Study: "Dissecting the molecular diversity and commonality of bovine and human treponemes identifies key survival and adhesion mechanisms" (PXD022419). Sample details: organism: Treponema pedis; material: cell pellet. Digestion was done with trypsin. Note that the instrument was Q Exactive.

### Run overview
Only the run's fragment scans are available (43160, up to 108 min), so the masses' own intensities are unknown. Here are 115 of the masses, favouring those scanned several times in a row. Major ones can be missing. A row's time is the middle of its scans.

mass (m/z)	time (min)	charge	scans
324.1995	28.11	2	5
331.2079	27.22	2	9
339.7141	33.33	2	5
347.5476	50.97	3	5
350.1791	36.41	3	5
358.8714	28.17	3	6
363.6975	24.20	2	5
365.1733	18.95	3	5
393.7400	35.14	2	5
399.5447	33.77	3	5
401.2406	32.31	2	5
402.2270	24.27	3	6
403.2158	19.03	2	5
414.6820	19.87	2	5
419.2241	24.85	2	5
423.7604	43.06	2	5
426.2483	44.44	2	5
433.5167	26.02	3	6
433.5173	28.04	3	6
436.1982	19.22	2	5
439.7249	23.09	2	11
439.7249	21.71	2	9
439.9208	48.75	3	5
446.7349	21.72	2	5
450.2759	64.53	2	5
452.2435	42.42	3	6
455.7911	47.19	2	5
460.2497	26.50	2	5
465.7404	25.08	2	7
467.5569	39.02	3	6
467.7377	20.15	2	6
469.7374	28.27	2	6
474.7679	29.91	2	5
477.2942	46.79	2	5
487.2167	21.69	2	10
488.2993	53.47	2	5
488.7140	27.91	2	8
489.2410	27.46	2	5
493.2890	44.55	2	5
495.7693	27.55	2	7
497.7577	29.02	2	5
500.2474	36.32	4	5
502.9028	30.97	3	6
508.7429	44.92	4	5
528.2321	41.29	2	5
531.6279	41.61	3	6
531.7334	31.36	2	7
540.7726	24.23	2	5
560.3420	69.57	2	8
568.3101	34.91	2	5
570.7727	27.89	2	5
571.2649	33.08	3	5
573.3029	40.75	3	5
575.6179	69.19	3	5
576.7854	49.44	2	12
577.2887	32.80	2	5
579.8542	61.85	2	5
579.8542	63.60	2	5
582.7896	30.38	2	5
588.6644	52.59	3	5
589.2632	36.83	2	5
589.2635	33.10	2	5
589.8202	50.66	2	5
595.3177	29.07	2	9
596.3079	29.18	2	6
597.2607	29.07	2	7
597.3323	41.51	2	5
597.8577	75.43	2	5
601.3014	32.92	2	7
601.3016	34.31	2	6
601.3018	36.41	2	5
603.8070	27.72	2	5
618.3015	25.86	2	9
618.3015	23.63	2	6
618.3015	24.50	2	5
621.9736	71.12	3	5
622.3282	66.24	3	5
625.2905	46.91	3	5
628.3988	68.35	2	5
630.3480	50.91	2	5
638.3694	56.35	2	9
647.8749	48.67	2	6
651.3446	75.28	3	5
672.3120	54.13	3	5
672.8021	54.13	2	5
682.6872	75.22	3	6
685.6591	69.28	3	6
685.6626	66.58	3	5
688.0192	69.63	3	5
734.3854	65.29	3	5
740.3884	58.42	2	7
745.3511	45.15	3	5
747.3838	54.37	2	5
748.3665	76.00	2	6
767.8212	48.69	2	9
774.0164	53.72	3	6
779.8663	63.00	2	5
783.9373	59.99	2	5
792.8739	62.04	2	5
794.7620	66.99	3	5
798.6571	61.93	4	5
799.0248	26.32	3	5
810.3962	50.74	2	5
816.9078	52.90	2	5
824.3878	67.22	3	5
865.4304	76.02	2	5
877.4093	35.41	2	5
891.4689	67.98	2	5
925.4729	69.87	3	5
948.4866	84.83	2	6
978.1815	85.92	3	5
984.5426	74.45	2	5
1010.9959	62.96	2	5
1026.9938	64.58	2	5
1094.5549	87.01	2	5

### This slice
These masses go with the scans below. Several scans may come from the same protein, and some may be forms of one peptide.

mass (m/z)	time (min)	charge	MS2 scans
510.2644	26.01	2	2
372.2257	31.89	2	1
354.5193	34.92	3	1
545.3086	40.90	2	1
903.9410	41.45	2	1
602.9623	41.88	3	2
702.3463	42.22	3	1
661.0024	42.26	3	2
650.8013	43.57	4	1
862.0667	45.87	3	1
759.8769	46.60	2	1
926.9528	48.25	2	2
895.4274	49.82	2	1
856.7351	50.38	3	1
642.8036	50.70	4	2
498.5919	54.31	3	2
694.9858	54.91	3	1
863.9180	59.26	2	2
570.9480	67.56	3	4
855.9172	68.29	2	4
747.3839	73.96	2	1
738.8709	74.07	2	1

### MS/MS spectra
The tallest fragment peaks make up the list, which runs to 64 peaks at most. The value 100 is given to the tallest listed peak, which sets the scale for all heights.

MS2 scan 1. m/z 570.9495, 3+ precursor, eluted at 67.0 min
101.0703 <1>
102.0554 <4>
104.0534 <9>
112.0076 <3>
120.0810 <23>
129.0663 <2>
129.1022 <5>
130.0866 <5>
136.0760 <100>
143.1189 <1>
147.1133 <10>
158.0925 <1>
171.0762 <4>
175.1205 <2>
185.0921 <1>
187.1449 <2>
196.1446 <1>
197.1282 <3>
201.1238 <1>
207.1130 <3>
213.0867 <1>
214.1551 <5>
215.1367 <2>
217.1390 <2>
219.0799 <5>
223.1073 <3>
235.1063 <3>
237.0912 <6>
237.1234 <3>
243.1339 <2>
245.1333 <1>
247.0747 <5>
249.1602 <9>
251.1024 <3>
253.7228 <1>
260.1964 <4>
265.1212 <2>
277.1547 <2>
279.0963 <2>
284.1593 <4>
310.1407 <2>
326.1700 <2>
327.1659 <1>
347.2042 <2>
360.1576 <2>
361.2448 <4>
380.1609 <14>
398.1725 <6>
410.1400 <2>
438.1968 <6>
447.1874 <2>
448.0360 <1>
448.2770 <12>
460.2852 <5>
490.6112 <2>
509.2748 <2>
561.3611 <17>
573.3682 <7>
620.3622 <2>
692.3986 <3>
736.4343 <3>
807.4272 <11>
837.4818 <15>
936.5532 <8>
Likeliest peptide: FSYIETYDMLSTLK
Posterior probability: 99%
Peak identities: 102.06 = E immonium, 104.05 = M immonium, 120.08 = F immonium, 129.10 = y1-18, 130.09 = y1-17, 136.08 = Y immonium, 147.11 = y1, 201.12 = internal-LS, 207.11 = a2, 217.14 = internal-ML-28, 219.08 = internal-DM-28, 223.11 = internal-SY-28, 235.11 = b2, 243.13 = internal-IE, 245.13 = internal-ML, 247.07 = internal-DM, 249.16 = internal-YI-28, 251.10 = internal-SY, 260.20 = y2, 277.15 = internal-YI, 279.10 = internal-YD, 360.16 = internal-DML, 361.24 = y3, 380.16 = b3-18, 398.17 = b3, 410.14 = internal-YDM, 448.28 = y4, 561.36 = y5, 692.40 = y6, 807.43 = y7

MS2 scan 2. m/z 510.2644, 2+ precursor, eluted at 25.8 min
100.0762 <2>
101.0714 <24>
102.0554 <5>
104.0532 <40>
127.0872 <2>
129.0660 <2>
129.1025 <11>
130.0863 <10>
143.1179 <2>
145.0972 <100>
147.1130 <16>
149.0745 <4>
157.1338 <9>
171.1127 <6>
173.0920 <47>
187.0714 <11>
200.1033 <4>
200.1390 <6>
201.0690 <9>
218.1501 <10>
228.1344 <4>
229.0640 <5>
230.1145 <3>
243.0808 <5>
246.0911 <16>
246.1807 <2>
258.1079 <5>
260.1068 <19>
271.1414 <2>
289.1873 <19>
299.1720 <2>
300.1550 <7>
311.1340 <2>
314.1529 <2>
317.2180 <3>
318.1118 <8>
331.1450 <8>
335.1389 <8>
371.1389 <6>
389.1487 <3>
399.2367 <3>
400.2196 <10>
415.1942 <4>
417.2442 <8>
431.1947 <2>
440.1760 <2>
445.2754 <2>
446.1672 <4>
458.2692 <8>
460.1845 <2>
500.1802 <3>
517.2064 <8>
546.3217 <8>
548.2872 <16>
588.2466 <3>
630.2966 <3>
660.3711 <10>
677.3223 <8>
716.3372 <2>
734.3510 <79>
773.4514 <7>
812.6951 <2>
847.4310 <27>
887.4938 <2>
Likeliest peptide: TAIGEMQAAK
Posterior probability: 99%
Peak identities: 101.07 = Q immonium, 102.06 = E immonium, 104.05 = M immonium, 129.10 = y1-18, 130.09 = y1-17, 143.12 = internal-IG-28, 145.10 = a2, 147.11 = y1, 171.11 = internal-IG, 173.09 = b2, 187.07 = internal-GE, 200.10 = internal-QA, 200.14 = y2-18, 218.15 = y2, 260.11 = internal-MQ, 271.14 = internal-QAA, 289.19 = y3, 300.16 = internal-IGE, 318.11 = internal-GEM, 331.15 = internal-MQA, 371.14 = internal-EMQ-18, 389.15 = internal-EMQ, 399.24 = y4-18, 400.22 = y4-17, 417.24 = y4, 431.19 = internal-IGEM, 446.17 = internal-GEMQ, 460.18 = internal-EMQA, 548.29 = y5, 716.34 = y7-18, 734.35 = y7, 847.43 = y8

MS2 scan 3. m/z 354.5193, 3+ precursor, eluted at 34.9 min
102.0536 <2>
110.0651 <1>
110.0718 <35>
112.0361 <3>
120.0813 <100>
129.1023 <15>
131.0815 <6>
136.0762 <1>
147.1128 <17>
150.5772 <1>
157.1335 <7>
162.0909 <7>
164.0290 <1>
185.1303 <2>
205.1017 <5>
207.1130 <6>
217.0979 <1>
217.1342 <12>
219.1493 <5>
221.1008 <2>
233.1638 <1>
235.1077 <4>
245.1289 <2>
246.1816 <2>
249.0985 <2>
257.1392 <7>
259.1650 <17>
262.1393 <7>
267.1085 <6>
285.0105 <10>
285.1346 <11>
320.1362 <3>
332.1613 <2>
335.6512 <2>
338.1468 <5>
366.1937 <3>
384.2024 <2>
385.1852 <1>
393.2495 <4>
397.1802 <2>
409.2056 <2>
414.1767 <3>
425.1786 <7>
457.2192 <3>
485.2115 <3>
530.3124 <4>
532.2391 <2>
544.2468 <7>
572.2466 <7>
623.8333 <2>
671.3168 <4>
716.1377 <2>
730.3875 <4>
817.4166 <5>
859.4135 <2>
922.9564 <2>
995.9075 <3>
Likeliest peptide: PFSAEHFVK
Posterior probability: 85%
Peak identities: 102.05 = E immonium, 110.07 = H immonium, 120.08 = F immonium, 129.10 = y1-18, 147.11 = y1, 207.11 = internal-FS-28, 217.10 = internal-FS-18, 217.13 = a2, 235.11 = internal-FS, 245.13 = b2, 246.18 = y2, 249.10 = internal-EH-18, 257.14 = internal-HF-28, 267.11 = internal-EH, 285.13 = internal-HF, 320.14 = internal-AEH-18, 332.16 = b3, 338.15 = internal-AEH, 384.20 = internal-HFV, 385.19 = b4-18, 393.25 = y3, 414.18 = internal-EHF, 425.18 = internal-SAEH, 485.21 = internal-AEHF, 530.31 = y4, 532.24 = b5, 730.39 = y6, 817.42 = y7

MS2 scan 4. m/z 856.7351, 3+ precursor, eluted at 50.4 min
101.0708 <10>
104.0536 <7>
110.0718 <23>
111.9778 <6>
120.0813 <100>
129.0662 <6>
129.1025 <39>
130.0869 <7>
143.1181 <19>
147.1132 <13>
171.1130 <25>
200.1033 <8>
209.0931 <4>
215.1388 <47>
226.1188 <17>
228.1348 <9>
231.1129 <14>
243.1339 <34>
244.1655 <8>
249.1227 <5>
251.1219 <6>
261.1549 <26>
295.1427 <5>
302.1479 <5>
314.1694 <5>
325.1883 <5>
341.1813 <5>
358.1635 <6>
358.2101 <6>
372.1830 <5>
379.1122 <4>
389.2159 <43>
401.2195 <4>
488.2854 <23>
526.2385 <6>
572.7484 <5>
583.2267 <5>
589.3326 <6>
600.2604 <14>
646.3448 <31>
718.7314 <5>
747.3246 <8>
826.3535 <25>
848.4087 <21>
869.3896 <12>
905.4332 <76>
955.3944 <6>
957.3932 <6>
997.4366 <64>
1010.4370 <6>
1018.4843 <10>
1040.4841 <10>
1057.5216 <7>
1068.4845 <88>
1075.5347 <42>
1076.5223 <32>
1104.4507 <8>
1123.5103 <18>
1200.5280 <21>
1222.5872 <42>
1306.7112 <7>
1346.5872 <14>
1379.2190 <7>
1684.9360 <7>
Likeliest peptide: LEDKDMHQAMFFGLGSDGTVGANK
Posterior probability: 99%
Peak identities: 101.07 = Q immonium, 104.05 = M immonium, 110.07 = H immonium, 120.08 = F immonium, 129.07 = internal-GA, 129.10 = y1-18, 130.09 = y1-17, 143.12 = internal-GL-28, 147.11 = y1, 171.11 = internal-GL, 200.10 = internal-QA, 215.14 = a2, 228.13 = internal-GLG, 243.13 = b2, 261.15 = y2, 295.14 = internal-FF, 358.16 = b3, 372.18 = y4-17, 389.22 = y4, 488.29 = y5, 526.24 = b9-17^2, 589.33 = y6, 600.26 = b10^2, 646.34 = y7, 747.32 = b12^2, 848.41 = y9, 869.39 = b7, 905.43 = y10, 997.44 = b8, 1040.48 = a9, 1057.52 = y12-18, 1068.48 = b9, 1075.53 = y12, 1222.59 = y13, 1346.59 = b11

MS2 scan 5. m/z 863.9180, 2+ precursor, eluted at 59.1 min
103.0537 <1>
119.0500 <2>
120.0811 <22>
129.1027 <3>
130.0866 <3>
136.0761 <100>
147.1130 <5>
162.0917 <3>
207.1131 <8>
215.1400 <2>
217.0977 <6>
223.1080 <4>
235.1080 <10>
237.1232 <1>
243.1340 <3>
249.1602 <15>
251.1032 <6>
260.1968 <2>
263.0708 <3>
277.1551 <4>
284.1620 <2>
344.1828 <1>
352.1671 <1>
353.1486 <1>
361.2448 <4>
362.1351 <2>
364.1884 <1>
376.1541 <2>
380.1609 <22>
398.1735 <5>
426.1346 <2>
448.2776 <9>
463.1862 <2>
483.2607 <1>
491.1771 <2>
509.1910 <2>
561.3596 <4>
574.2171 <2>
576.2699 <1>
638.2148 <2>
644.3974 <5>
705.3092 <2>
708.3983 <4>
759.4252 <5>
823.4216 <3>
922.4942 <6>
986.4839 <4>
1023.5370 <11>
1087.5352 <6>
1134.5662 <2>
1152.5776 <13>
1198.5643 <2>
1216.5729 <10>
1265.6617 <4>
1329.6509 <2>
Against scan 1, this peptide measures about 15.99 Da heavier. Recurring here: that scan's b2, b3, y1, y2, y3, y4 and y5. Moved by the same mass: scan 1's y6 to 708.40, y7 to 823.42.
Likeliest peptide: FSYIETYDM[Oxidation]LSTLK
Posterior probability: 99%
Peak identities: 120.08 = F immonium, 129.10 = y1-18, 130.09 = y1-17, 136.08 = Y immonium, 147.11 = y1, 207.11 = a2, 215.14 = internal-TL, 217.10 = b2-18, 223.11 = internal-SY-28, 235.11 = b2, 243.13 = internal-IE, 249.16 = internal-YI-28, 251.10 = internal-SY, 260.20 = y2, 263.07 = internal-DM[Oxidation], 277.16 = internal-YI, 344.18 = internal-IET, 361.24 = y3, 364.19 = internal-SYI, 376.15 = internal-DM[Oxidation]L, 380.16 = b3-18, 398.17 = b3, 426.13 = internal-YDM[Oxidation], 448.28 = y4, 463.19 = internal-DM[Oxidation]LS, 509.19 = internal-ETYD, 561.36 = y5, 644.40 = y6-64, 708.40 = y6, 759.43 = y7-64, 823.42 = y7, 922.49 = y8-64, 986.48 = y8, 1023.54 = y9-64, 1087.54 = y9, 1152.58 = y10-64, 1198.56 = y10-18, 1216.57 = y10, 1265.66 = y11-64, 1329.65 = y11

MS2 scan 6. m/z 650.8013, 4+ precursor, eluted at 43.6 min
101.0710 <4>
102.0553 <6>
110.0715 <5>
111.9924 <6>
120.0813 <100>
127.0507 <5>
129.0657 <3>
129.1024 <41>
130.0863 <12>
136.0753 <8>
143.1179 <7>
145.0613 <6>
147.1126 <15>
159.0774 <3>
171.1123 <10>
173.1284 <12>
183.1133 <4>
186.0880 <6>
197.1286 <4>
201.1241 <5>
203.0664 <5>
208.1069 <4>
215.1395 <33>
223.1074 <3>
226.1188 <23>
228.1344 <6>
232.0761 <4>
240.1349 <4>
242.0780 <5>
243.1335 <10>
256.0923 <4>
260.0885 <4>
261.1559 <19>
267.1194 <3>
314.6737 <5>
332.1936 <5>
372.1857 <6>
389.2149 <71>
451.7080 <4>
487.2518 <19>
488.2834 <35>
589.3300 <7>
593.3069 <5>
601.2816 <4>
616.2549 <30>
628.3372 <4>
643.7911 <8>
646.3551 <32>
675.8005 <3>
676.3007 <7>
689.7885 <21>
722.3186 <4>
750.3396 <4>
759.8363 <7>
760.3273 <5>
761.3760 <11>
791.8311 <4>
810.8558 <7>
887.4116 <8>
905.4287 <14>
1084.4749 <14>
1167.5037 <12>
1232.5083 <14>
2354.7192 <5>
Relative to scan 4, the neutral mass is about 31.99 Da heavier. Recurring here: that scan's b2, y1, y2, y4, y5, y6, y7 and y10. Shifted by that mass, divided by the ion's charge: scan 4's b10^2 to 616.25.
Likeliest peptide: LEDKDM[Oxidation]HQAM[Oxidation]FFGLGSDGTVGANK
Posterior probability: 99%
Peak identities: 101.07 = Q immonium, 102.06 = E immonium, 110.07 = H immonium, 120.08 = F immonium, 127.05 = internal-GS-18, 129.07 = internal-GA, 129.10 = y1-18, 130.09 = y1-17, 143.12 = internal-GL-28, 145.06 = internal-GS, 147.11 = y1, 159.08 = internal-GT, 171.11 = internal-GL, 173.13 = internal-TV-28, 183.11 = internal-TV-18, 186.09 = internal-AN, 201.12 = internal-TV, 203.07 = internal-SD, 215.14 = a2, 228.13 = internal-GLG, 242.08 = internal-GSD-18, 243.13 = b2, 260.09 = internal-GSD, 261.16 = y2, 314.67 = y7-18^2, 332.19 = y3, 372.19 = y4-17, 389.21 = y4, 488.28 = y5, 589.33 = y6, 601.28 = b5, 616.25 = b10^2, 628.34 = y7-18, 646.36 = y7, 689.79 = b11^2, 750.34 = y15-17^2, 761.38 = y8, 791.83 = b13^2, 887.41 = y10-18, 905.43 = y10, 1084.47 = b9, 1167.50 = b10-64

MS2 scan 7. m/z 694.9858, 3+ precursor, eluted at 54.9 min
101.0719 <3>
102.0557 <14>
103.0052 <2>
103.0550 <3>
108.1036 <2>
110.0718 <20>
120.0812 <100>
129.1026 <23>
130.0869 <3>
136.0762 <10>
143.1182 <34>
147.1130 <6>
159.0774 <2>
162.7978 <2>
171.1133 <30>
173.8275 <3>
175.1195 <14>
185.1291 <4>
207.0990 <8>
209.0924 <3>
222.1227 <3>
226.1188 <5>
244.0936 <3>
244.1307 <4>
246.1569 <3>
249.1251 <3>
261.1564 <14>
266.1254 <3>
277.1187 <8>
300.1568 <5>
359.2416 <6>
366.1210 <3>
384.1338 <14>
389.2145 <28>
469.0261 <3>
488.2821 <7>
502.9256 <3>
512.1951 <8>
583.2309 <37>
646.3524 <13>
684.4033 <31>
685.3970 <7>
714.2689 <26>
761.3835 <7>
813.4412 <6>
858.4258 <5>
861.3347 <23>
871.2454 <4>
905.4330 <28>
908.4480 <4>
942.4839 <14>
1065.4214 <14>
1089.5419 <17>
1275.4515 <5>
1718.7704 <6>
Compared with scan 4, the neutral mass is about 485.25 Da lighter. The peaks in common include that scan's y1, y2, y4, y5, y7 and y10. Moved by the same mass: scan 4's b7 to 384.13 (b3 here), b8 to 512.20 (b4 here), b9 to 583.23 (b5 here), b11 to 861.33 (b7 here).
Likeliest peptide: DMHQAMFFGLGSDGTVGANK
Posterior probability: 99%
Peak identities: 101.07 = Q immonium, 110.07 = H immonium, 120.08 = F immonium, 129.10 = y1-18, 130.09 = y1-17, 147.11 = y1, 159.08 = internal-GT, 244.13 = y2-17, 261.16 = y2, 266.13 = internal-HQ, 366.12 = b3-18, 384.13 = b3, 389.21 = y4, 488.28 = y5, 512.20 = b4, 583.23 = b5, 646.35 = y7, 714.27 = b6, 761.38 = y8, 861.33 = b7, 905.43 = y10, 1065.42 = b9
Further peaks fit a co-eluting peptide: GLEFEEPIDIAR/2 at m/z 694.86, with 171.11 = b2, 175.12 = y1, 246.16 = y2, 300.16 = b3, 359.24 = y3, 684.40 = y6, 942.48 = y8

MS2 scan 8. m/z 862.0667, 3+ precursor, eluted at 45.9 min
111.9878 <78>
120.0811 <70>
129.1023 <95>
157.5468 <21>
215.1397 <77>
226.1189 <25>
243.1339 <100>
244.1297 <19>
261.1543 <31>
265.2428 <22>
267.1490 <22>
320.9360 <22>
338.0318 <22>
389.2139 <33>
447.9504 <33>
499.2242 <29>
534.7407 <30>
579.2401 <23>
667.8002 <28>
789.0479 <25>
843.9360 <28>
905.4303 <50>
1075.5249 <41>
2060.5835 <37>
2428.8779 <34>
Compared with scan 6, the neutral mass is about 16.00 Da lighter. Shared peaks include scan 6's b2, y2, y4 and y10.
Likeliest peptide: LEDKDMHQAM[Oxidation]FFGLGSDGTVGANK
Posterior probability: 90%
Peak identities: 120.08 = F immonium, 129.10 = y1-18, 215.14 = a2, 243.13 = b2, 244.13 = y2-17, 261.15 = y2, 389.21 = y4, 499.22 = b8^2, 534.74 = b9^2, 905.43 = y10, 1075.52 = y12

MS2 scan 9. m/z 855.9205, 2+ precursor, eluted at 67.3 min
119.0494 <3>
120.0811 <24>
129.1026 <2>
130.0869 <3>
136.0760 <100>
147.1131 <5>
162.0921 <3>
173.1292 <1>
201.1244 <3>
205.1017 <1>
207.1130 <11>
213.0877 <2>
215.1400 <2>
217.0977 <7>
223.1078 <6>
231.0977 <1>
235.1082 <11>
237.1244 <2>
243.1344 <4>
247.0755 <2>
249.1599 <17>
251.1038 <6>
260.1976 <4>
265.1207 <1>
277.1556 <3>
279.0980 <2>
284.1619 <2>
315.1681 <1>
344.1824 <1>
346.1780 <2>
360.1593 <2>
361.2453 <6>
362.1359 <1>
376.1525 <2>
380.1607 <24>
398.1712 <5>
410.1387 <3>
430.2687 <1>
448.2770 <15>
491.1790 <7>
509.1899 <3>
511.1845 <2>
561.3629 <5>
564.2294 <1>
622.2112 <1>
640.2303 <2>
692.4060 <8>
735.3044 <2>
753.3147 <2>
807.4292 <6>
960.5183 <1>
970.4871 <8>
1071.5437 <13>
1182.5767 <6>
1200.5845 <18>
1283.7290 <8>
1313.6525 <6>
The same neutral mass as scan 1, in a different charge state and at about the same time. Recurring here: scan 1's b3, y1, y2, y3, y4, y5, y6 and y7.
Likeliest peptide: FSYIETYDMLSTLK
Posterior probability: 99%
Peak identities: 120.08 = F immonium, 129.10 = y1-18, 130.09 = y1-17, 136.08 = Y immonium, 147.11 = y1, 173.13 = internal-LS-28, 201.12 = internal-LS, 207.11 = a2, 213.09 = internal-ET-18, 215.14 = internal-TL, 217.10 = b2-18, 223.11 = internal-SY-28, 231.10 = internal-ET, 235.11 = b2, 237.12 = internal-TY-28, 243.13 = internal-IE, 247.08 = internal-DM, 249.16 = internal-YI-28, 251.10 = internal-SY, 260.20 = y2, 265.12 = internal-TY, 277.16 = internal-YI, 279.10 = internal-YD, 344.18 = internal-IET, 360.16 = internal-DML, 361.25 = y3, 380.16 = b3-18, 398.17 = b3, 410.14 = internal-YDM, 430.27 = y4-18, 448.28 = y4, 509.19 = internal-ETYD, 511.18 = internal-TYDM, 561.36 = y5, 692.41 = y6, 807.43 = y7, 970.49 = y8, 1071.54 = y9, 1182.58 = y10-18, 1200.58 = y10

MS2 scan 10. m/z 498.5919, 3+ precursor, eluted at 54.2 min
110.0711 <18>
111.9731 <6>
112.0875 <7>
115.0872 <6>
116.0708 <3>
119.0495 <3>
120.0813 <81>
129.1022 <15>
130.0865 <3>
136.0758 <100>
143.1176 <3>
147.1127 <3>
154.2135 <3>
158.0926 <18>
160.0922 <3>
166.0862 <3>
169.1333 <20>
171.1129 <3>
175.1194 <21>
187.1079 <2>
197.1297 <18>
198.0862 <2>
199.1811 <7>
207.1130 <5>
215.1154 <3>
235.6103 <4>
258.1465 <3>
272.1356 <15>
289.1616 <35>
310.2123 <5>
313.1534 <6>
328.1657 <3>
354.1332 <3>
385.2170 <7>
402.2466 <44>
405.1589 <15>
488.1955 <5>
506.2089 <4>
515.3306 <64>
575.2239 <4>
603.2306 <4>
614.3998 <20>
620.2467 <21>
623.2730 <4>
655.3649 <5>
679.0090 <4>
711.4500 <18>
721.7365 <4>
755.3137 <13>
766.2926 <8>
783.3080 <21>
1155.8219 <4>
Likeliest peptide: C[Carbamidomethyl]PFTNYPVILGGR
Posterior probability: 99%
Peak identities: 112.09 = R-17 immonium, 120.08 = F immonium, 136.08 = Y immonium, 143.12 = internal-LG-28, 158.09 = y1-17, 169.13 = internal-PV-28, 171.11 = internal-LG, 175.12 = y1, 197.13 = internal-PV, 215.12 = y2-17, 272.14 = y3-17, 289.16 = y3, 310.21 = internal-PVI, 385.22 = y4-17, 402.25 = y4, 405.16 = b3, 488.20 = b4-18, 506.21 = b4, 515.33 = y5, 603.23 = b5-17, 614.40 = y6, 620.25 = b5, 711.45 = y7, 755.31 = a6, 766.29 = b6-17, 783.31 = b6

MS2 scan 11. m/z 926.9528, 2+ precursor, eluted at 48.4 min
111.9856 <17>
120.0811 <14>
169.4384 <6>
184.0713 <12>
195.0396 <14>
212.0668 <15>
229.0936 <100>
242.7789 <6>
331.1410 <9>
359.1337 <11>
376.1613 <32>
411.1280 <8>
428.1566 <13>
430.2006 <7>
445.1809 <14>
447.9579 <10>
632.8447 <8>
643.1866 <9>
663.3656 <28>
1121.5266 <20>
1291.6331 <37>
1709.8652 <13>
Likeliest peptide: NNFSVGIEDDVTNTSIK
Posterior probability: 90%
Peak identities: 120.08 = F immonium, 212.07 = b2-17, 229.09 = b2, 359.13 = b3-17, 376.16 = b3, 445.18 = b4-18, 663.37 = y6, 1121.53 = y10, 1291.63 = y12

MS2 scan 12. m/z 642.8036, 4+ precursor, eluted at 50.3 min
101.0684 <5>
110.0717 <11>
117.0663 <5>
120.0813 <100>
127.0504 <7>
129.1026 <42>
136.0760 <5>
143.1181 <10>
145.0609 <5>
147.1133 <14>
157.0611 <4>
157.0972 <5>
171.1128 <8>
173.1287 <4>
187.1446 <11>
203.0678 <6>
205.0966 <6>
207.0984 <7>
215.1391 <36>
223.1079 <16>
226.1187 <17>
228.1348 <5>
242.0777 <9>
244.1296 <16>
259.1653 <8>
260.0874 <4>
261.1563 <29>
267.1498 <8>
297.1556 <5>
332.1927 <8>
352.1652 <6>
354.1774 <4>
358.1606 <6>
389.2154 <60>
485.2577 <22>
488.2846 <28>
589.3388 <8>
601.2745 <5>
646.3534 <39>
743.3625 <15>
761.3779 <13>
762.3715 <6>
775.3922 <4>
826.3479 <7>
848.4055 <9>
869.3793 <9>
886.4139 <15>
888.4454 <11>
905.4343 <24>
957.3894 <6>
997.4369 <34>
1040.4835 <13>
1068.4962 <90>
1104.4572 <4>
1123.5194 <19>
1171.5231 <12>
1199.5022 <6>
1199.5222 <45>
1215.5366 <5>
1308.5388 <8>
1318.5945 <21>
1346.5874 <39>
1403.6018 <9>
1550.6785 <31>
Same neutral mass as scan 4, at another charge and at about the same time. Shared peaks include that scan's y1, y2, y4, y5, y6, y7, y9 and y10.
Likeliest peptide: LEDKDMHQAMFFGLGSDGTVGANK
Posterior probability: 99%
Peak identities: 110.07 = H immonium, 117.07 = internal-GS-28, 120.08 = F immonium, 127.05 = internal-GS-18, 129.10 = y1-18, 143.12 = internal-GL-28, 145.06 = internal-GS, 147.11 = y1, 157.10 = internal-VG, 171.11 = internal-GL, 203.07 = internal-SD, 205.10 = internal-FG, 215.14 = a2, 228.13 = internal-GLG, 242.08 = internal-GSD-18, 244.13 = y2-17, 260.09 = internal-GSD, 261.16 = y2, 332.19 = y3, 352.17 = internal-FFG, 358.16 = b3, 389.22 = y4, 488.28 = y5, 589.34 = y6, 646.35 = y7, 743.36 = y8-18, 761.38 = y8, 848.41 = y9, 869.38 = b7, 905.43 = y10, 997.44 = b8, 1171.52 = a10, 1199.52 = b10, 1318.59 = a11, 1346.59 = b11, 1550.68 = b13

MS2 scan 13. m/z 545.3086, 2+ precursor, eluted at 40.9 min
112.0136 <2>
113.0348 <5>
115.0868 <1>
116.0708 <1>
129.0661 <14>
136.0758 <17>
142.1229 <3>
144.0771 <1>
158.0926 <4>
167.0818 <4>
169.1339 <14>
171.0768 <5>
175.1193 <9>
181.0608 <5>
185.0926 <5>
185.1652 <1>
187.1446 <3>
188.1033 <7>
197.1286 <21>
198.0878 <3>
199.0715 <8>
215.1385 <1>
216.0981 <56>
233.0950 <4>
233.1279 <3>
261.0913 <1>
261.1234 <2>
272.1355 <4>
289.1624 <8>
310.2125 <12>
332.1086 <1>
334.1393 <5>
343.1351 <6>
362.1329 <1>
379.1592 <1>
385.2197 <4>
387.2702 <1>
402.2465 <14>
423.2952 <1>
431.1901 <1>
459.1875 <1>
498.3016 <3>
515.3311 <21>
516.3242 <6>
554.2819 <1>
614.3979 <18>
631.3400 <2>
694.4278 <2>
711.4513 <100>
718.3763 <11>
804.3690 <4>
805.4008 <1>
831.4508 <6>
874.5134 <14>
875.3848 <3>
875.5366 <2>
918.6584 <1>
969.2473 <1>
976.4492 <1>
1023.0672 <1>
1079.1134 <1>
Relative to scan 10, this peptide measures about 404.15 Da lighter. Recurring here: that scan's y1, y3, y4, y5, y6 and y7. Shifted by that mass: scan 10's b5 to 216.10 (b2 here), b6 to 379.16 (b3 here).
Likeliest peptide: TNYPVILGGR
Posterior probability: 99%
Peak identities: 136.08 = Y immonium, 158.09 = y1-17, 169.13 = internal-PV-28, 175.12 = y1, 188.10 = a2, 197.13 = internal-PV, 198.09 = b2-18, 199.07 = b2-17, 216.10 = b2, 233.13 = internal-YP-28, 261.12 = internal-YP, 272.14 = y3-17, 289.16 = y3, 310.21 = internal-PVI, 362.13 = b3-17, 379.16 = b3, 385.22 = y4-17, 402.25 = y4, 423.30 = internal-PVIL, 459.19 = b4-17, 498.30 = y5-17, 515.33 = y5, 614.40 = y6, 694.43 = y7-17, 711.45 = y7, 874.51 = y8

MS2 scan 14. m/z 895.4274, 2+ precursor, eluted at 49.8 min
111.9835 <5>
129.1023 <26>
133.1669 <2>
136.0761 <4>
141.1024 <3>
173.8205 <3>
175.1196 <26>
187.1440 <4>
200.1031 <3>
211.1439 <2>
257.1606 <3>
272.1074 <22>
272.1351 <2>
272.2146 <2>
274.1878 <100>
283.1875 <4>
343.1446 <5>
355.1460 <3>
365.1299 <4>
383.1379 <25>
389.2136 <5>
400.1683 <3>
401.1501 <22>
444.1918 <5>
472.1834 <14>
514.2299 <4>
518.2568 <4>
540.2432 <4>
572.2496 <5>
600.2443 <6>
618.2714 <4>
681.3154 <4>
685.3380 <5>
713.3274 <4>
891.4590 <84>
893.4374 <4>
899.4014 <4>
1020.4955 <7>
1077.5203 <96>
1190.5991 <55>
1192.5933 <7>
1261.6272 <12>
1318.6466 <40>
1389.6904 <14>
Likeliest peptide: C[Pyro-carbamidomethyl]KEAGALGEPLYEDVR
Posterior probability: 75%
Peak identities: 136.08 = Y immonium, 175.12 = y1, 200.10 = internal-AGA, 211.14 = internal-PL, 257.16 = y2-17, 272.11 = b2, 274.19 = y2, 383.14 = b3-18, 389.21 = y3, 401.15 = b3, 444.19 = a4, 472.18 = b4, 518.26 = y4, 572.25 = a6, 600.24 = b6, 681.32 = y5, 713.33 = b7, 891.46 = y7, 899.40 = b9, 1020.50 = y8, 1077.52 = y9, 1190.60 = y10, 1261.63 = y11, 1318.65 = y12, 1389.69 = y13

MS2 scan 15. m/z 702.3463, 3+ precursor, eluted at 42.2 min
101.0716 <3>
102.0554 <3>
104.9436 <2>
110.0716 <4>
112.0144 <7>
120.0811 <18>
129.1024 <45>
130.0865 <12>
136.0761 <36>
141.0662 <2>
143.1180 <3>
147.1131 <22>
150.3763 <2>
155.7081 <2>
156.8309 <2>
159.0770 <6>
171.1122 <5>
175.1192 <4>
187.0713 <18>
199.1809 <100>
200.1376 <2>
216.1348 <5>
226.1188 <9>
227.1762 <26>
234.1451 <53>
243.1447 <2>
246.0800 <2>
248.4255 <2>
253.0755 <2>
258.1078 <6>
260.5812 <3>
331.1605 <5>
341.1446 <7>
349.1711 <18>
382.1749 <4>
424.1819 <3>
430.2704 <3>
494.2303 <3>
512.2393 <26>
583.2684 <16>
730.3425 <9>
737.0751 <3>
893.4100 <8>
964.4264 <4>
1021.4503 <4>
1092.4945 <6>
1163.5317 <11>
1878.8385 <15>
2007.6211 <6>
Likeliest peptide: IIGEATDNKAQAYFAYDSK
Posterior probability: 99%
Peak identities: 101.07 = Q immonium, 102.06 = E immonium, 120.08 = F immonium, 129.10 = y1-18, 130.09 = y1-17, 136.08 = Y immonium, 143.12 = internal-IG-28, 147.11 = y1, 159.08 = internal-GE-28, 171.11 = internal-IG, 187.07 = internal-GE, 199.18 = a2, 200.14 = internal-KA, 216.13 = y2-18, 227.18 = b2, 234.15 = y2, 243.14 = internal-NK, 258.11 = internal-GEA, 331.16 = y3-18, 349.17 = y3, 382.17 = internal-AYF, 494.23 = y4-18, 512.24 = y4, 583.27 = y5, 730.34 = y6, 893.41 = y7, 964.43 = y8, 1092.49 = y9, 1163.53 = y10, 1878.84 = y17

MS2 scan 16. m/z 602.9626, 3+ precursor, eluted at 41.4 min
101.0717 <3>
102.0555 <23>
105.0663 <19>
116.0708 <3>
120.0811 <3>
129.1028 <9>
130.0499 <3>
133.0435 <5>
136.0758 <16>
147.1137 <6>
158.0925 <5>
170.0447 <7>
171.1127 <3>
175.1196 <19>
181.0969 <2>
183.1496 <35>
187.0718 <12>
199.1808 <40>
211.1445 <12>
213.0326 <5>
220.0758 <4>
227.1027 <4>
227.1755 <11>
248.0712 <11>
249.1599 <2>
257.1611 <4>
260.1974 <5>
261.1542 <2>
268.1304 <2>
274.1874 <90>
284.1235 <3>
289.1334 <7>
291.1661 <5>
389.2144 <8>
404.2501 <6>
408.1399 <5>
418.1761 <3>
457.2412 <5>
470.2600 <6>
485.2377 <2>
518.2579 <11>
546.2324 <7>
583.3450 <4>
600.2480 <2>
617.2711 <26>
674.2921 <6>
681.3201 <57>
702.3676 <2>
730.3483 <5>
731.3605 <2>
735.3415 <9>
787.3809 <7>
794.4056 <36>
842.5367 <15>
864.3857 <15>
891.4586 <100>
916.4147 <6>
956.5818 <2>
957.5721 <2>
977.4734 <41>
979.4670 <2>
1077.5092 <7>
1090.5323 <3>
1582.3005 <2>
Likeliest peptide: C[Carbamidomethyl]KEAGALGEPLYEDVR
Posterior probability: 99%
Peak identities: 102.06 = E immonium, 133.04 = a1, 136.08 = Y immonium, 158.09 = y1-17, 171.11 = internal-LG, 175.12 = y1, 183.15 = internal-PL-28, 187.07 = internal-GE, 211.14 = internal-PL, 227.10 = internal-EP, 257.16 = y2-17, 274.19 = y2, 284.12 = internal-GEP, 289.13 = b2, 389.21 = y3, 408.14 = internal-YED, 418.18 = b3, 518.26 = y4, 546.23 = b5, 600.25 = b6-17, 617.27 = b6, 681.32 = y5, 730.35 = b7, 787.38 = b8, 794.41 = y6, 891.46 = y7, 916.41 = b9

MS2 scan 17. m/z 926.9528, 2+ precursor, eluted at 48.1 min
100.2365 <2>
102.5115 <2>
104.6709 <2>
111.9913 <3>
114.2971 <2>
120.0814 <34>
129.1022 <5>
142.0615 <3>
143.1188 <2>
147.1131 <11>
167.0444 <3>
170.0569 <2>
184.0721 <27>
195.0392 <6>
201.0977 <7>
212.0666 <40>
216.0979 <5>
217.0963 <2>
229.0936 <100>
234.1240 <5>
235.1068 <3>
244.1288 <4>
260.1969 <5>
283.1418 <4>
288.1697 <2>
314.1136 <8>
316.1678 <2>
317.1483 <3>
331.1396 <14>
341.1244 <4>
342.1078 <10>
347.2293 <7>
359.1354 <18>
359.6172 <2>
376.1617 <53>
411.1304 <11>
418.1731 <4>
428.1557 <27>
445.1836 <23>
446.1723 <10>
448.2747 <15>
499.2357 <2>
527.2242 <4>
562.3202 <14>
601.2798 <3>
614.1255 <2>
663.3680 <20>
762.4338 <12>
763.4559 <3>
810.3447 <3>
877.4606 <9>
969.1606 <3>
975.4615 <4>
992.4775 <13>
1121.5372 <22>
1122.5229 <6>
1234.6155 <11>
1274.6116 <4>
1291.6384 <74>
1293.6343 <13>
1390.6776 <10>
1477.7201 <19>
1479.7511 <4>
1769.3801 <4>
Same precursor as scan 11 and at about the same time. Recurring here: that scan's b2, b3, y6, y10 and y12.
Likeliest peptide: NNFSVGIEDDVTNTSIK
Posterior probability: 99%
Peak identities: 120.08 = F immonium, 129.10 = y1-18, 147.11 = y1, 201.10 = a2, 212.07 = b2-17, 216.10 = internal-TN, 217.10 = internal-FS-18, 229.09 = b2, 235.11 = internal-FS, 244.13 = internal-SVG, 260.20 = y2, 317.15 = internal-TNT, 347.23 = y3, 359.14 = b3-17, 376.16 = b3, 445.18 = b4-18, 448.27 = y4, 562.32 = y5, 663.37 = y6, 762.43 = y7, 877.46 = y8, 975.46 = y9-17, 1121.54 = y10, 1234.62 = y11, 1274.61 = y12-17, 1291.64 = y12

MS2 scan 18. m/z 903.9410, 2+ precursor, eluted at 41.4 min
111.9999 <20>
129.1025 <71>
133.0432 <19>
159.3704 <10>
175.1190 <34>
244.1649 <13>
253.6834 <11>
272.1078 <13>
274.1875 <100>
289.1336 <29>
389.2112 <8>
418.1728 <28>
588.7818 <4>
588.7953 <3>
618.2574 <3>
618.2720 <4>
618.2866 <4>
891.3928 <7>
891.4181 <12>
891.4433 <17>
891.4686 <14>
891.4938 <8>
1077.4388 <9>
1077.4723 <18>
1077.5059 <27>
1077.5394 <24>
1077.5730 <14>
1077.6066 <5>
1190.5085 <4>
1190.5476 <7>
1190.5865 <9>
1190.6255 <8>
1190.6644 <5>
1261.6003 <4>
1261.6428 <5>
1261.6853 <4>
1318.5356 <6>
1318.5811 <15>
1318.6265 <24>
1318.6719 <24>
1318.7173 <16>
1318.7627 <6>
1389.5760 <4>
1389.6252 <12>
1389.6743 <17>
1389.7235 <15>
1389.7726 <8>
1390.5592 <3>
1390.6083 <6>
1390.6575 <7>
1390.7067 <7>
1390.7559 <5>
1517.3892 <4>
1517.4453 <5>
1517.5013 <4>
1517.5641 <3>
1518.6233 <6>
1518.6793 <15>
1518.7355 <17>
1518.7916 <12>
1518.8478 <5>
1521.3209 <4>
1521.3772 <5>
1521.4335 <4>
Same neutral mass as scan 16, in a different charge state and at about the same time. Recurring here: that scan's b2, b3, y1, y2, y3 and y7.
Likeliest peptide: C[Carbamidomethyl]KEAGALGEPLYEDVR
Posterior probability: 99%
Peak identities: 133.04 = a1, 175.12 = y1, 272.11 = b2-17, 274.19 = y2, 289.13 = b2, 389.21 = y3, 418.17 = b3, 891.47 = y7, 1077.51 = y9, 1190.59 = y10, 1261.64 = y11, 1318.67 = y12, 1389.72 = y13, 1518.74 = y14

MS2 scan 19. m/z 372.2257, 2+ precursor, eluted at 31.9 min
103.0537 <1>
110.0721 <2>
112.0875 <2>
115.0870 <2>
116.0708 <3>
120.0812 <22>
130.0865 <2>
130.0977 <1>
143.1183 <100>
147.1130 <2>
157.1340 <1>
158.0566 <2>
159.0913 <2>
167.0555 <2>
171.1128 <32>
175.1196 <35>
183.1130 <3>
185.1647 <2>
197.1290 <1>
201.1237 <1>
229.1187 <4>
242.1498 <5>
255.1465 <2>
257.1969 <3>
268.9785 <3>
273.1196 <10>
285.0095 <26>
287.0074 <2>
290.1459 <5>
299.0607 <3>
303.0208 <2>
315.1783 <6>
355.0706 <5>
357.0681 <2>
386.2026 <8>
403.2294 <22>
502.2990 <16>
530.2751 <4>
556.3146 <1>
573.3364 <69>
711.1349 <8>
Likeliest peptide: GIAVLDR
Posterior probability: 98%
Peak identities: 112.09 = R-17 immonium, 143.12 = a2, 171.11 = b2, 175.12 = y1, 201.12 = internal-LD-28, 229.12 = internal-LD, 242.15 = b3, 273.12 = y2-17, 290.15 = y2, 386.20 = y3-17, 403.23 = y3, 502.30 = y4, 556.31 = y5-17, 573.34 = y5

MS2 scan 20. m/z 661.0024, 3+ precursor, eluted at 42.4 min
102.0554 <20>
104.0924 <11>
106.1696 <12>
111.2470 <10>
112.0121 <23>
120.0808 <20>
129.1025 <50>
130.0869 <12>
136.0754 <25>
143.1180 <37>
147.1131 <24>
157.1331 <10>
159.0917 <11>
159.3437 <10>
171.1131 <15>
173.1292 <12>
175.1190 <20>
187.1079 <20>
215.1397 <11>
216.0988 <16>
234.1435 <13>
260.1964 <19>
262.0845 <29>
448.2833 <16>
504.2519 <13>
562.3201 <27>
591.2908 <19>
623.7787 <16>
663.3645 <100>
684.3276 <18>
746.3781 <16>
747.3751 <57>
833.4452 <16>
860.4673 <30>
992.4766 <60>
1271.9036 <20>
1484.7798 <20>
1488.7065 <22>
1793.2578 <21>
Compared with scan 17, this peptide measures about 128.09 Da heavier. Recurring here: that scan's y1, y2, y4, y5 and y6. Shifted by that mass: that scan's b3 to 504.25 (b4 here).
Likeliest peptide: KNNFSVGIEDDVTNTSIK
Posterior probability: 99%
Peak identities: 102.06 = E immonium, 120.08 = F immonium, 129.10 = y1-18, 130.09 = y1-17, 143.12 = internal-GI-28, 147.11 = y1, 171.11 = internal-GI, 187.11 = internal-SV, 216.10 = internal-TN, 260.20 = y2, 448.28 = y4, 504.25 = b4, 562.32 = y5, 591.29 = b5, 663.36 = y6, 747.38 = b7, 860.47 = b8, 992.48 = y9

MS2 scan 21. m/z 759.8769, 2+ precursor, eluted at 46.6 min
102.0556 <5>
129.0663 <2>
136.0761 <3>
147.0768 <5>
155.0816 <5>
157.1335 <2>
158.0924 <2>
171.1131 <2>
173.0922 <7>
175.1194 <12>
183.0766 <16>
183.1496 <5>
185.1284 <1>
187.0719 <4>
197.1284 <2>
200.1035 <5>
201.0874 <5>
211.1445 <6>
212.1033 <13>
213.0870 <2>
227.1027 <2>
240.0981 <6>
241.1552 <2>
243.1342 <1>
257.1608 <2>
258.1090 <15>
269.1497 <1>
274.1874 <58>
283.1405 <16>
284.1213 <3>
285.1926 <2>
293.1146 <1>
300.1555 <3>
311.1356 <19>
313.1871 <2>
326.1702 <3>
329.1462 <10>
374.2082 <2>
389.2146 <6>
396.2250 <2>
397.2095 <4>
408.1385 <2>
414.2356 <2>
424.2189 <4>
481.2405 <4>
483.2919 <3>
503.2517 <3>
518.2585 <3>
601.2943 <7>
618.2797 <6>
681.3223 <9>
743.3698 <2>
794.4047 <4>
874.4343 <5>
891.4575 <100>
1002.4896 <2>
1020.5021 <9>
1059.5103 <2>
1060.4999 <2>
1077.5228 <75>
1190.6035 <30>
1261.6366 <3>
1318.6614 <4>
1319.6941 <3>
Against scan 16, this peptide measures about 288.13 Da lighter. Shared peaks include scan 16's y1, y2, y3, y4, y5, y6 and y7. Moved by the same mass: scan 16's b5 to 258.11 (b3 here), b6 to 329.15 (b4 here).
Likeliest peptide: EAGALGEPLYEDVR
Posterior probability: 99%
Peak identities: 102.06 = a1, 129.07 = internal-AG, 136.08 = Y immonium, 157.13 = internal-AL-28, 158.09 = y1-17, 171.11 = internal-LG, 173.09 = a2, 175.12 = y1, 183.08 = b2-18, 183.15 = internal-PL-28, 185.13 = internal-AL, 187.07 = internal-GE, 200.10 = internal-AGA, 201.09 = b2, 211.14 = internal-PL, 227.10 = internal-EP, 240.10 = b3-18, 257.16 = y2-17, 258.11 = b3, 274.19 = y2, 293.11 = internal-YE, 300.16 = internal-LGE, 311.14 = b4-18, 313.19 = internal-AGAL, 329.15 = b4, 374.21 = internal-PLY, 389.21 = y3, 397.21 = internal-LGEP, 408.14 = internal-YED, 424.22 = b5-18, 481.24 = b6-18, 503.25 = internal-EPLY, 518.26 = y4, 618.28 = internal-PLYED, 681.32 = y5, 794.40 = y6, 874.43 = y7-17, 891.46 = y7, 1002.49 = y8-18, 1020.50 = y8, 1059.51 = y9-18, 1060.50 = y9-17, 1077.52 = y9, 1190.60 = y10, 1261.64 = y11, 1318.66 = y12

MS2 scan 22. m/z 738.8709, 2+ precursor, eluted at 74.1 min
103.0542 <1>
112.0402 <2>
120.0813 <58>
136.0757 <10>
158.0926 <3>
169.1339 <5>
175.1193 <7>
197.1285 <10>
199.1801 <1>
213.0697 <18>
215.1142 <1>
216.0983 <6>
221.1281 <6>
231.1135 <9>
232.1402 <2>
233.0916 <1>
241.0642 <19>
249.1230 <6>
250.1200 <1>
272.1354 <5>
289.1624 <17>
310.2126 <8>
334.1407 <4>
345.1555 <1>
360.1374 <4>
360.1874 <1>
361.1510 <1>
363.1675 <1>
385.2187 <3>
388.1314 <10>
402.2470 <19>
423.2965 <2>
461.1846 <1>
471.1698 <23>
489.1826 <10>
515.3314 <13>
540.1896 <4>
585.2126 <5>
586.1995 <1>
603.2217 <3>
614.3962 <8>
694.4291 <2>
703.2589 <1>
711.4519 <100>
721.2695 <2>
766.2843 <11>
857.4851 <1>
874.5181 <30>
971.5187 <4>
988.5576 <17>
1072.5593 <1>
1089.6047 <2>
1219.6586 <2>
Compared with scan 10, this peptide measures about 17.03 Da lighter. Shared peaks include scan 10's y1, y3, y4, y5, y6 and y7. Shifted by that mass: scan 10's b3 to 388.13, b4 to 489.18, b5 to 603.22, b6 to 766.28.
Likeliest peptide: C[Pyro-carbamidomethyl]PFTNYPVILGGR
Posterior probability: 75%
Peak identities: 120.08 = F immonium, 136.08 = Y immonium, 158.09 = y1-17, 169.13 = internal-PV-28, 175.12 = y1, 197.13 = internal-PV, 213.07 = a2, 215.11 = y2-17, 216.10 = internal-TN, 221.13 = internal-FT-28, 231.11 = internal-FT-18, 232.14 = y2, 241.06 = b2, 249.12 = internal-FT, 272.14 = y3-17, 289.16 = y3, 310.21 = internal-PVI, 345.16 = internal-FTN-18, 360.14 = a3, 363.17 = internal-FTN, 385.22 = y4-17, 388.13 = b3, 402.25 = y4, 423.30 = internal-PVIL, 461.18 = a4, 471.17 = b4-18, 489.18 = b4, 515.33 = y5, 585.21 = b5-18, 586.20 = b5-17, 603.22 = b5, 614.40 = y6, 694.43 = y7-17, 711.45 = y7, 766.28 = b6, 857.49 = y8-17, 874.52 = y8, 971.52 = y9-17, 988.56 = y9, 1089.60 = y10, 1219.66 = y11-17

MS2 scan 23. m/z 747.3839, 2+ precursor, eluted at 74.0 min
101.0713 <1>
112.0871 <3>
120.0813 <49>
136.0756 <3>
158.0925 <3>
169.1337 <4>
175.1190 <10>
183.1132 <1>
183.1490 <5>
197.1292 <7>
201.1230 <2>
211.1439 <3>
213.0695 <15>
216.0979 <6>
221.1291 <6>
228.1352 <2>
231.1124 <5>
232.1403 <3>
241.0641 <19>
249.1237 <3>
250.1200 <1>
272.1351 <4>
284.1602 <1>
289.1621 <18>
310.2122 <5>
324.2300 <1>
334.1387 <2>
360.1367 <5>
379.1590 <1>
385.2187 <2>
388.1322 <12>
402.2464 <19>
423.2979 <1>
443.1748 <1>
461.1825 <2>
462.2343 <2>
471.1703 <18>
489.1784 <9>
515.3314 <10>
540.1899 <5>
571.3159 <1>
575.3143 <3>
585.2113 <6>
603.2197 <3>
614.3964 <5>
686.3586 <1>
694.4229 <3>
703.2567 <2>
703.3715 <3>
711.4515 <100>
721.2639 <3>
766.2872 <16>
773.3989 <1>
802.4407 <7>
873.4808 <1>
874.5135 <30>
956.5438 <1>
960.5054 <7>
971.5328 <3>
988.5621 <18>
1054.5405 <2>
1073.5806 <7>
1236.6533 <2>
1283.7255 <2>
Same neutral mass as scan 10, in a different charge state, but 20 min later. Recurring here: scan 10's y1, y3, y4, y5, y6 and y7.
Likeliest peptide: C[Carbamidomethyl]PFTNYPVILGGR
Posterior probability: 99%
Peak identities: 112.09 = R-17 immonium, 120.08 = F immonium, 136.08 = Y immonium, 158.09 = y1-17, 169.13 = internal-PV-28, 175.12 = y1, 197.13 = internal-PV, 216.10 = internal-TN, 221.13 = internal-FT-28, 228.14 = internal-LGG, 231.11 = internal-FT-18, 232.14 = y2, 249.12 = internal-FT, 272.14 = y3-17, 289.16 = y3, 310.21 = internal-PVI, 379.16 = internal-TNY, 385.22 = y4-17, 402.25 = y4, 423.30 = internal-PVIL, 515.33 = y5, 603.22 = b5-17, 614.40 = y6, 694.42 = y7-17, 711.45 = y7, 766.29 = b6-17, 874.51 = y8, 971.53 = y9-17, 988.56 = y9

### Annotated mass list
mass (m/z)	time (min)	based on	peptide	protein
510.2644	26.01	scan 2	TAIGEMQAAK	Pyruvate ferredoxin/flavodoxin oxidoreductase (S6A867)
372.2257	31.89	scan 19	GIAVLDR	Pyruvate ferredoxin/flavodoxin oxidoreductase (S6A867)
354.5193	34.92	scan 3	PFSAEHFVK	Pyruvate ferredoxin/flavodoxin oxidoreductase (S6A867)
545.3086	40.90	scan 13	TNYPVILGGR	Pyruvate ferredoxin/flavodoxin oxidoreductase (S6A867)
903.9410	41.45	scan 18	C[Carbamidomethyl]KEAGALGEPLYEDVR	Pyruvate ferredoxin/flavodoxin oxidoreductase (S6A867)
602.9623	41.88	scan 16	C[Carbamidomethyl]KEAGALGEPLYEDVR	Pyruvate ferredoxin/flavodoxin oxidoreductase (S6A867)
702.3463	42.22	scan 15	IIGEATDNKAQAYFAYDSK	Pyruvate ferredoxin/flavodoxin oxidoreductase (S6A867)
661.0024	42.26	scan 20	KNNFSVGIEDDVTNTSIK	Pyruvate ferredoxin/flavodoxin oxidoreductase (S6A867)
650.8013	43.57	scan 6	LEDKDM[Oxidation]HQAM[Oxidation]FFGLGSDGTVGANK	Pyruvate ferredoxin/flavodoxin oxidoreductase (S6A867)
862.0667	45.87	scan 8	LEDKDMHQAM[Oxidation]FFGLGSDGTVGANK	Pyruvate ferredoxin/flavodoxin oxidoreductase (S6A867)
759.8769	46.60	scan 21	EAGALGEPLYEDVR	Pyruvate ferredoxin/flavodoxin oxidoreductase (S6A867)
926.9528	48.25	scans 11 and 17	NNFSVGIEDDVTNTSIK	Pyruvate ferredoxin/flavodoxin oxidoreductase (S6A867)
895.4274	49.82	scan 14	C[Pyro-carbamidomethyl]KEAGALGEPLYEDVR (uncertain)	Pyruvate ferredoxin/flavodoxin oxidoreductase (S6A867), if the peptide is right
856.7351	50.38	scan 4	LEDKDMHQAMFFGLGSDGTVGANK	Pyruvate ferredoxin/flavodoxin oxidoreductase (S6A867)
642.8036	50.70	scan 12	LEDKDMHQAMFFGLGSDGTVGANK	Pyruvate ferredoxin/flavodoxin oxidoreductase (S6A867)
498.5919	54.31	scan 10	C[Carbamidomethyl]PFTNYPVILGGR	Pyruvate ferredoxin/flavodoxin oxidoreductase (S6A867)
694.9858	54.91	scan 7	DMHQAMFFGLGSDGTVGANK	Pyruvate ferredoxin/flavodoxin oxidoreductase (S6A867)
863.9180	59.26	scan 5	FSYIETYDM[Oxidation]LSTLK	Pyruvate ferredoxin/flavodoxin oxidoreductase (S6A867)
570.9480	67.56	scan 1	FSYIETYDMLSTLK	Pyruvate ferredoxin/flavodoxin oxidoreductase (S6A867)
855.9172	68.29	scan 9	FSYIETYDMLSTLK	Pyruvate ferredoxin/flavodoxin oxidoreductase (S6A867)
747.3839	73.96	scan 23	C[Carbamidomethyl]PFTNYPVILGGR	Pyruvate ferredoxin/flavodoxin oxidoreductase (S6A867)
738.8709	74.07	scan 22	C[Pyro-carbamidomethyl]PFTNYPVILGGR (uncertain)	Pyruvate ferredoxin/flavodoxin oxidoreductase (S6A867), if the peptide is right

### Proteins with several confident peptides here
- Scans 1, 2, 3, 4, 5, 6, 7, 8, 9, 10, 11, 12, 13, 15, 16, 17, 18, 19, 20, 21 and 23: 13 peptides of Pyruvate ferredoxin/flavodoxin oxidoreductase (TPE_0803, S6A867, Treponema pedis). These scans cover residues 301-309, 317-349, 351-363, 388-405, 412-435, 440-458 and 492-505 of its 1178 residues. Scans 14 and 22 may belong here too.